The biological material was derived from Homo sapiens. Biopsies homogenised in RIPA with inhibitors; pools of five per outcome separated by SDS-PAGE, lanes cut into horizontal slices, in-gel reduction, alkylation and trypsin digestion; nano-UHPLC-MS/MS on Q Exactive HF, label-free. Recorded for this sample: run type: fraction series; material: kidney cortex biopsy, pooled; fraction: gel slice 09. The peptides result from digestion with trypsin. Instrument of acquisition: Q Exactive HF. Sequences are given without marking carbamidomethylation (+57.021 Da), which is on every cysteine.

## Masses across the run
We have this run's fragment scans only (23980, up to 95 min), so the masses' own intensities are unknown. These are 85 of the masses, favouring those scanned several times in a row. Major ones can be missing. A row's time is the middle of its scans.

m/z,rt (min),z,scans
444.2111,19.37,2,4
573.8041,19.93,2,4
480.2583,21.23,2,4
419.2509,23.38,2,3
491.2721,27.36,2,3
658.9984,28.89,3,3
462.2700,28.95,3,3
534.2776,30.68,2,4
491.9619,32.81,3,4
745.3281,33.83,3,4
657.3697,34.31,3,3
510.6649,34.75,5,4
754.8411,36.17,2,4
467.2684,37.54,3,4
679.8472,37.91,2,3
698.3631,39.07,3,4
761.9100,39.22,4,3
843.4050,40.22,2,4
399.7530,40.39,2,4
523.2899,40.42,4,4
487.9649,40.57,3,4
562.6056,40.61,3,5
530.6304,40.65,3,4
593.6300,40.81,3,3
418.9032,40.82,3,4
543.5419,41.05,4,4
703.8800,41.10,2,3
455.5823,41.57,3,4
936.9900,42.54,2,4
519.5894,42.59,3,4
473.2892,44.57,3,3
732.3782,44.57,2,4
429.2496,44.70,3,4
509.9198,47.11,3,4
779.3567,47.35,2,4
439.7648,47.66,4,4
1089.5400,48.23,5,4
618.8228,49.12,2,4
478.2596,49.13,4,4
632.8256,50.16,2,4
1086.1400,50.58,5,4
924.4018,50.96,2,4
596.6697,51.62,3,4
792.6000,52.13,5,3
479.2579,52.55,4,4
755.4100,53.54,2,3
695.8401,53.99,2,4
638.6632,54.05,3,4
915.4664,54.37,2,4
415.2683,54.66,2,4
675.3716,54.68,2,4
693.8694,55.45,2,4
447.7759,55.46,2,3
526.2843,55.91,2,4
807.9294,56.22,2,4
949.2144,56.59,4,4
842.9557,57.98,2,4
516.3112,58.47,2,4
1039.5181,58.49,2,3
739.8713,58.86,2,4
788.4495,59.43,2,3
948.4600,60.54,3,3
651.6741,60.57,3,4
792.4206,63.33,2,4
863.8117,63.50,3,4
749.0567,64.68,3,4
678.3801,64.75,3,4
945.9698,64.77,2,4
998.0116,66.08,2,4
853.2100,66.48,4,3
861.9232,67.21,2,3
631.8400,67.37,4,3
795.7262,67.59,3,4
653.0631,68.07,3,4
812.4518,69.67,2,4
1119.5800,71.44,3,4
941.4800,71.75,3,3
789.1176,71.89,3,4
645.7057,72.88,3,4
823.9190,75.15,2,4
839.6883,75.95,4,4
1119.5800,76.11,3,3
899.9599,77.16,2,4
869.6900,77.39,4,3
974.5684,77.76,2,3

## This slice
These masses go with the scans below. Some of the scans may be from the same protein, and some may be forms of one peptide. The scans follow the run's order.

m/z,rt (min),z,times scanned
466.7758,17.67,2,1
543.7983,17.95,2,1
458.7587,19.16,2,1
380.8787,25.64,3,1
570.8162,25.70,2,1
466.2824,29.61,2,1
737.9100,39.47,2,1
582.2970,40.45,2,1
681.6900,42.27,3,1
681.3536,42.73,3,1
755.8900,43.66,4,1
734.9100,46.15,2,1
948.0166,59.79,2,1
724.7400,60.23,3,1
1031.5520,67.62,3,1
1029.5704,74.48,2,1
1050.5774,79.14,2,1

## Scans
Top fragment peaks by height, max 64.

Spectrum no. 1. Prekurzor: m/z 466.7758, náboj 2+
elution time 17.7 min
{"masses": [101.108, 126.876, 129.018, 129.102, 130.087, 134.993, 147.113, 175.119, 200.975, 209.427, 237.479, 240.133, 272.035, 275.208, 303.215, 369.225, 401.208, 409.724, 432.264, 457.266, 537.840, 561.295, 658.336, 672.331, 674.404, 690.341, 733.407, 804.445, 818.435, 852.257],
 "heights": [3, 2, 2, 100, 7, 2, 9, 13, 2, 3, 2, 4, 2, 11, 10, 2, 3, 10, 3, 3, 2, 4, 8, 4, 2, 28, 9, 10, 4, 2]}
Suggested sequence: KALETDKK (near certain, 98%)
Assignments:
mz,ion
101.108,a(1)
129.102,y(1)-H2O
130.087,y(1)-NH3
147.113,y(1)
275.208,y(2)
658.336,b(6)
733.407,y(6)
804.445,y(7)

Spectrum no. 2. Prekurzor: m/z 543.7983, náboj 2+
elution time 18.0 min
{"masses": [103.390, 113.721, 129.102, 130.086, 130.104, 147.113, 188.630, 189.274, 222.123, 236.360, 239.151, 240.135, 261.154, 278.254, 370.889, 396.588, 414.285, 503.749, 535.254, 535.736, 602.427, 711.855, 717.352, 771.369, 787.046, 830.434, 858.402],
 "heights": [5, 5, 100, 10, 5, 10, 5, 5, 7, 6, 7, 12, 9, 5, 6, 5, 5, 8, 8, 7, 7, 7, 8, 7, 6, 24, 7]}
Suggested sequence: KQIEAQQNK (near certain, 99%)
Assignments:
mz,ion
129.102,y(1)-H2O
130.086,y(1)-NH3
130.104,y(1)-H2O 13C
147.113,y(1)
239.151,b(2)-H2O
240.135,b(2)-NH3
261.154,y(2)
717.352,y(6)
830.434,y(7)

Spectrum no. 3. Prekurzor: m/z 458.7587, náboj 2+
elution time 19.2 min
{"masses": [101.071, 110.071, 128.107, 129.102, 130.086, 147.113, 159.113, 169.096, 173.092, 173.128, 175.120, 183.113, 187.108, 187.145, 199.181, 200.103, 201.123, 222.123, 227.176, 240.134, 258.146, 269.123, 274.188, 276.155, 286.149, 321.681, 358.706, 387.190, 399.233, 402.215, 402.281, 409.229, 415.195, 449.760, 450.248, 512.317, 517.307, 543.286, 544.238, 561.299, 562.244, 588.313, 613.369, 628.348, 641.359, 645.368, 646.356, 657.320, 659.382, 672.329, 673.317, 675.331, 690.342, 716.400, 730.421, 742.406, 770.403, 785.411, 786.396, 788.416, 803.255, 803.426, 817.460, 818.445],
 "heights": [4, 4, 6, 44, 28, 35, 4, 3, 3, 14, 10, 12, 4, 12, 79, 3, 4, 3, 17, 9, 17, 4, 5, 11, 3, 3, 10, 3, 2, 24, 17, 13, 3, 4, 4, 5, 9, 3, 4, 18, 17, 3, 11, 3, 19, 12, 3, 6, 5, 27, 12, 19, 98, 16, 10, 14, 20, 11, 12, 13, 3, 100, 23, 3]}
Suggested sequence: IIEREEK (near certain, 98%)
Assignments:
mz,ion
129.102,y(1)-H2O
130.086,y(1)-NH3
147.113,y(1)
199.181,a(2)
227.176,b(2)
258.146,y(2)-H2O
276.155,y(2)
286.149,internal ER
387.190,y(3)-H2O
399.233,internal IER
402.215,y(6)^2
415.195,internal ERE
450.248,prec-NH3^2
512.317,b(4)
543.286,y(4)-H2O
544.238,internal EREE
561.299,y(4)
613.369,a(5)
641.359,b(5)
672.329,y(5)-H2O
673.317,y(5)-NH3
690.342,y(5)
742.406,a(6)
770.403,b(6)
785.411,y(6)-H2O
786.396,y(6)-NH3
803.426,y(6)

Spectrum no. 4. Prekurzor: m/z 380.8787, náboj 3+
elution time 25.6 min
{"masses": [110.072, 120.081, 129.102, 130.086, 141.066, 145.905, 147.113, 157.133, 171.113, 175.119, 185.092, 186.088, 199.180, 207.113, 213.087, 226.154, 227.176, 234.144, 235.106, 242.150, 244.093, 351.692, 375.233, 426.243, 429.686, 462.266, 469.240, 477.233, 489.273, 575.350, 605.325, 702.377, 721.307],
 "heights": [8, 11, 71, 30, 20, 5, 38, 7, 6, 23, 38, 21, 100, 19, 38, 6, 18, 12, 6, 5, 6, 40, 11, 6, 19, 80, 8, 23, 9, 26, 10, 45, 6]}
Suggested sequence: LIPDPKNESK (near certain, 99%)
Assignments:
mz,ion
129.102,y(1)-H2O
130.086,y(1)-NH3
147.113,y(1)
185.092,internal PD-CO
199.180,a(2)
213.087,internal PD
226.154,internal PK
227.176,b(2)
234.144,y(2)
244.093,internal NE
351.692,y(6)^2
469.240,internal PKNE
477.233,y(4)
605.325,y(5)
702.377,y(6)

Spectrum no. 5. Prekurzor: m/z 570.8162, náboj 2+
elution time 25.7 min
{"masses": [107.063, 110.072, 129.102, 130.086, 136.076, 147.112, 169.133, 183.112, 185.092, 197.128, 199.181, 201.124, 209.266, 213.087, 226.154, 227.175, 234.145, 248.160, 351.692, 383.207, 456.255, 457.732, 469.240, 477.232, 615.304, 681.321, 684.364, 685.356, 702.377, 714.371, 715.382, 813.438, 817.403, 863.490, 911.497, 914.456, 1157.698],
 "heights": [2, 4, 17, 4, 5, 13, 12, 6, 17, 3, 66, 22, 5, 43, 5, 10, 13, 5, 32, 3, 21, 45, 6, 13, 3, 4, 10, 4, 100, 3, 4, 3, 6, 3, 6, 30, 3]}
The same neutral mass as scan 4, at another charge and at about the same time. Shared peaks include that scan's b(2), y(1), y(2), y(4), y(6) and y(6)^2.
Suggested sequence: LIPDPKNESK (near certain, 99%)
Assignments:
mz,ion
129.102,y(1)-H2O
130.086,y(1)-NH3
147.112,y(1)
185.092,internal PD-CO
199.181,a(2)
213.087,internal PD
226.154,internal PK
227.175,b(2)
234.145,y(2)
351.692,y(6)^2
457.732,y(8)^2
469.240,internal PKNE
477.232,y(4)
681.321,internal PDPKNE
684.364,y(6)-H2O
685.356,y(6)-NH3
702.377,y(6)
817.403,y(7)
914.456,y(8)

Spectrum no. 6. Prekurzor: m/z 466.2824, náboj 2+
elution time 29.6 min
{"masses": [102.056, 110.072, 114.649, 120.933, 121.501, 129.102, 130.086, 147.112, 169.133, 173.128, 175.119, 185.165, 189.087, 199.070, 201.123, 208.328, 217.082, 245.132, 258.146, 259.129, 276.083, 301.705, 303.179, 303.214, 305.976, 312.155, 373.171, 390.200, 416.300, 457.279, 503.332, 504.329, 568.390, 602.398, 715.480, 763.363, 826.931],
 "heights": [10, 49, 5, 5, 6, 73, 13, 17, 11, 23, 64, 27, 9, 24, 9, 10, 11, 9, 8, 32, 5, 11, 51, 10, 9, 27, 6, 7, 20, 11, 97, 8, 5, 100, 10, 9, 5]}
Suggested sequence: ESIVSLKR (near certain, 99%)
Assignments:
mz,ion
102.056,a(1)
173.128,internal SI-CO
175.119,y(1)
189.087,a(2)
199.070,b(2)-H2O
201.123,internal SI
217.082,b(2)
301.705,y(5)^2
303.214,y(2)
312.155,b(3)-H2O
416.300,y(3)
457.279,prec-H2O^2
503.332,y(4)
602.398,y(5)
715.480,y(6)

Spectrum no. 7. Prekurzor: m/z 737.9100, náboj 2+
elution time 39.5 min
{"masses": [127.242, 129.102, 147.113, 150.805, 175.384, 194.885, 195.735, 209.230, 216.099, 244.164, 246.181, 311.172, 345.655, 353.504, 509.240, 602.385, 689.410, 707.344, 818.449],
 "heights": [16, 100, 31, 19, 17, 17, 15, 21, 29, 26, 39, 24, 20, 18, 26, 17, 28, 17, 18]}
Suggested sequence: QSINTIESLKDVK (near certain, 99%)
Assignments:
mz,ion
129.102,y(1)-H2O
147.113,y(1)
216.099,b(2)
246.181,y(2)
311.172,b(3)-H2O
602.385,y(5)
689.410,y(6)
818.449,y(7)

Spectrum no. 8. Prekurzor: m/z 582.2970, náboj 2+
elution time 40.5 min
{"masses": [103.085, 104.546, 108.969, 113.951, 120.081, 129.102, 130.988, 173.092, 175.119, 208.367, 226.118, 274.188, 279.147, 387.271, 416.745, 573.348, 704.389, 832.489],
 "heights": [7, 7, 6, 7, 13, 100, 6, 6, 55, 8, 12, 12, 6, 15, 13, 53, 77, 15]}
Suggested sequence: ESDKMWLVR (near certain, 99%)
Assignments:
mz,ion
175.119,y(1)
274.188,y(2)
387.271,y(3)
416.745,y(6)^2
573.348,y(4)
704.389,y(5)
832.489,y(6)

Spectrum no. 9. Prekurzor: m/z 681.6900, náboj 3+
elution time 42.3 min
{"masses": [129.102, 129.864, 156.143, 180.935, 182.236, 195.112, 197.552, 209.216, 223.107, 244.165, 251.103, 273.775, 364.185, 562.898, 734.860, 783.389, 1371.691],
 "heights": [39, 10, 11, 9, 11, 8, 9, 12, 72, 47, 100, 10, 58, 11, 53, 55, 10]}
Suggested sequence: SYLLPPPQTDDKINSEPK as its M+1 isotope (very likely, 90%)
Assignments:
mz,ion
129.102,y(1)-H2O
195.112,internal PP
223.107,a(2)
244.165,y(2)
251.103,b(2)
364.185,b(3)
734.860,y(13)^2
783.389,y(14)^2
1371.691,y(12)

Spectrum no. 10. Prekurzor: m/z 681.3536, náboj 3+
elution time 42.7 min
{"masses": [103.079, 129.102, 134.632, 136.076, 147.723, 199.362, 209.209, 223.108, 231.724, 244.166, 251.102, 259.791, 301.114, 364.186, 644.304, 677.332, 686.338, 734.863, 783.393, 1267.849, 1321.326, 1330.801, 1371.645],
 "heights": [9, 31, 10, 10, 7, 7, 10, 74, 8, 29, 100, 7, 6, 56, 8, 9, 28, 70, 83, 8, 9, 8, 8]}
Suggested sequence: SYLLPPPQTDDKINSEPK (very likely, 90%)
Assignments:
mz,ion
129.102,y(1)-H2O
136.076,Imm-Y
223.108,a(2)
244.166,y(2)
251.102,b(2)
364.186,b(3)
677.332,y(12)-H2O^2
686.338,y(12)^2
734.863,y(13)^2
783.393,y(14)^2

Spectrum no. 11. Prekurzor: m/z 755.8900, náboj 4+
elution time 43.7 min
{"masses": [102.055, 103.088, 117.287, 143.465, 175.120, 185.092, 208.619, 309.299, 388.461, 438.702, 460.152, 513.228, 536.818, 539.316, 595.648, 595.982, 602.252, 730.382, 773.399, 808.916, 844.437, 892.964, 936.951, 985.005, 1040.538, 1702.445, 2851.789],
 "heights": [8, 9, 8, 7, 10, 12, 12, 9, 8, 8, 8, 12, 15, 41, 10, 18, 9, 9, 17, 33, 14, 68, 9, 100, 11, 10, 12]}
Suggested sequence: VPSALAPASQEPSPAASAEADGKLIQDSRR as its M+1 isotope (likely, 80%) / VPSALAPASQ(+0.98)EPSPAASAEADGKLIQDSRR (long shot, 10%)
The 1 Da shift has two readings: isotope or deamidation.
Assignments (best match):
mz,ion
102.055,Imm-E
175.120,y(1)
185.092,internal PS
513.228,internal PASQE
536.818,y(9)^2
539.316,b(6)
595.648,y(17)^3
595.982,y(17)^3 13C
773.399,y(14)^2
808.916,y(15)^2
844.437,y(16)^2
892.964,y(17)^2
985.005,y(19)^2

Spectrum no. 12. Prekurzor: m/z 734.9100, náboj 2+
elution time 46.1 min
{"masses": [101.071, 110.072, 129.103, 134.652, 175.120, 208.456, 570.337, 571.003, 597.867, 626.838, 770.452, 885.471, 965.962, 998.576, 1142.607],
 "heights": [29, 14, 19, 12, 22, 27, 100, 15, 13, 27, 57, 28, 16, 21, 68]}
Suggested sequence: VVQGSLDSLPQAVR (very likely, 90%)
Assignments:
mz,ion
101.071,Imm-Q
175.120,y(1)
570.337,y(5)
626.838,y(12)-H2O^2
770.452,y(7)
885.471,y(8)
998.576,y(9)
1142.607,y(11)

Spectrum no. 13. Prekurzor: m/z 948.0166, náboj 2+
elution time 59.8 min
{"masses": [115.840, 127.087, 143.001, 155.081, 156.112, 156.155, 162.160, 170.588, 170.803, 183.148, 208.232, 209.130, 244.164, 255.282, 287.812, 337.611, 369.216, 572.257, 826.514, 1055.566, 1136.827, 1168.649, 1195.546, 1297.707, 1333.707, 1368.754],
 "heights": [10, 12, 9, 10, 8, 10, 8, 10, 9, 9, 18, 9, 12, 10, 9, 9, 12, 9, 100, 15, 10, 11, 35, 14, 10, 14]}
Suggested sequence: GPITSAAELNDPQSILLR (very likely, 90%)
Assignments:
mz,ion
127.087,a(2)
155.081,b(2)
369.216,b(4)
826.514,y(7)
1055.566,y(9)
1168.649,y(10)
1297.707,y(11)
1368.754,y(12)

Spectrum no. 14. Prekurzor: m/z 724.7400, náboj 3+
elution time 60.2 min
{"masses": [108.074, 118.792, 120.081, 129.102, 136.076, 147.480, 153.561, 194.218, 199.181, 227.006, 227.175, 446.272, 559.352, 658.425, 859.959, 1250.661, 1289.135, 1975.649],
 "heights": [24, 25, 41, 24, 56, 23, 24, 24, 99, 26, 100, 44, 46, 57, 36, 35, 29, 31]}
Suggested sequence: ILLNPQDKDGSFSVVITGLR (very likely, 90%)
Assignments:
mz,ion
120.081,Imm-F
199.181,a(2)
227.175,b(2)
446.272,y(4)
559.352,y(5)
658.425,y(6)
859.959,y(16)^2
1250.661,y(12)

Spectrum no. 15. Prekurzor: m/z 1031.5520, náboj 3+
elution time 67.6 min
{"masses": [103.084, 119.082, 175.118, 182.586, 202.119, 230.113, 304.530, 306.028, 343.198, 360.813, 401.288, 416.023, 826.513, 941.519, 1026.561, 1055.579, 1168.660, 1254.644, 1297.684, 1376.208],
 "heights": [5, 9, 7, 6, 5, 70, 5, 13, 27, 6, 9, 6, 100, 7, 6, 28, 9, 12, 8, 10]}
Relative to scan 13, this peptide measures about 1197.62 Da heavier. Shared peaks include scan 13's y(7), y(9) and y(10).
Suggested sequence: TQILEWAAERGPITSAAELNDPQSILLR (very likely, 90%)
Assignments:
mz,ion
175.118,y(1)
202.119,a(2)
230.113,b(2)
343.198,b(3)
401.288,y(3)
826.513,y(7)
1055.579,y(9)
1168.660,y(10)
1254.644,y(23)^2

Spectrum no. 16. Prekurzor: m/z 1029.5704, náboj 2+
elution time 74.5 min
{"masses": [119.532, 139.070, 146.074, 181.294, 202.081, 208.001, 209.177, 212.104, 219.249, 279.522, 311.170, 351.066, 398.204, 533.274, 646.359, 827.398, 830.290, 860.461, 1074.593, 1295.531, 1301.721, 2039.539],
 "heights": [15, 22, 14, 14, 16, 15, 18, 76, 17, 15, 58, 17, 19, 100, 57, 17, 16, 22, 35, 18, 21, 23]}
Suggested sequence: IFSPNVVNLTLVDLPGMTK (very likely, 90%)
Assignments:
mz,ion
311.170,internal PNV
398.204,internal SPNV
533.274,y(5)
646.359,y(6)
860.461,y(8)
1074.593,y(10)
1301.721,y(12)

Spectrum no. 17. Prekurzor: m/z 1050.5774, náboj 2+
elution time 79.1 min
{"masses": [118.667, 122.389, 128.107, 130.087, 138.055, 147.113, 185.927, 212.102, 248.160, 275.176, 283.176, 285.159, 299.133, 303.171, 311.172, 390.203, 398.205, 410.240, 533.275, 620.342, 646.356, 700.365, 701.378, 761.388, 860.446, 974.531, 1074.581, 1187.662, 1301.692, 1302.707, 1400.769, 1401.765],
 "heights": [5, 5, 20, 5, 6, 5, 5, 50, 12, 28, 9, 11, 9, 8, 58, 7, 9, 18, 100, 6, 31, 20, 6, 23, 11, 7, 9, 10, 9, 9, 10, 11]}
Compared with scan 16, the neutral mass is about 42.01 Da heavier. Shared peaks include that scan's y(5), y(6), y(8), y(10) and y(12).
Suggested sequence: (+42.01)-IFSPNVVNLTLVDLPGMTK (very likely, 85%) / anything else (long shot, 15%)
Assignments:
mz,ion
128.107,a(1)
130.087,y(1)-NH3
147.113,y(1)
212.102,internal PN
248.160,y(2)
275.176,a(2)
285.159,b(2)-H2O
299.133,internal SPN
303.171,b(2)
311.172,internal PNV
390.203,b(3)
398.205,internal SPNV
410.240,internal PNVV
533.275,y(5)
646.356,y(6)
700.365,b(6)
761.388,y(7)
860.446,y(8)
1074.581,y(10)
1187.662,y(11)
1301.692,y(12)
1302.707,y(12) 13C
1400.769,y(13)
1401.765,y(13) 13C

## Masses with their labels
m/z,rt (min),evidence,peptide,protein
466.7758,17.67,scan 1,KALETDKK,EXOC3
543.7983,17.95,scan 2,KQIEAQQNK,RPAP3
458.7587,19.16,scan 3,IIEREEK,EXOC3 (or a close relative)
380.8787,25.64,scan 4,LIPDPKNESK,PRKCA
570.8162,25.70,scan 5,LIPDPKNESK,PRKCA
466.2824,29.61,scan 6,ESIVSLKR,EXOC3
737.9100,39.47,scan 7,QSINTIESLKDVK,EXOC3
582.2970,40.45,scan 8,ESDKMWLVR,EXOC3
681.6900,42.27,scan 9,SYLLPPPQTDDKINSEPK as its M+1 isotope,MTMR10
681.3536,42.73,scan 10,SYLLPPPQTDDKINSEPK,MTMR10
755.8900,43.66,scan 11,VPSALAPASQEPSPAASAEADGKLIQDSRR as its M+1 isotope (uncertain),DNM1L
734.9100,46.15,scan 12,VVQGSLDSLPQAVR,PCK1
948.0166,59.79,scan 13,GPITSAAELNDPQSILLR,ENG
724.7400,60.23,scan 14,ILLNPQDKDGSFSVVITGLR,PIGR
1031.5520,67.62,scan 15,TQILEWAAERGPITSAAELNDPQSILLR,ENG
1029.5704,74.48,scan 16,IFSPNVVNLTLVDLPGMTK,DNM1L
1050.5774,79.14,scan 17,(+42.01)-IFSPNVVNLTLVDLPGMTK,DNM1L

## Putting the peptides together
- Scans 1, 3, 6, 7 and 8: 5 peptides of Exocyst complex component 3 (EXOC3, O60645). These scans cover residues 88-100, 215-221, 269-277, 397-404 and 502-509 of its 745 residues. 1 of the peptides could also come from a close relative.
- Scans 11, 16 and 17: 2 peptides of Dynamin-1-like protein (DNM1L, O00429). These scans cover residues 134-152 and 536-565 of its 736 residues.
- Scans 13 and 15: 2 peptides of Endoglin (ENG, P17813). These scans cover residues 144-171 of its 658 residues.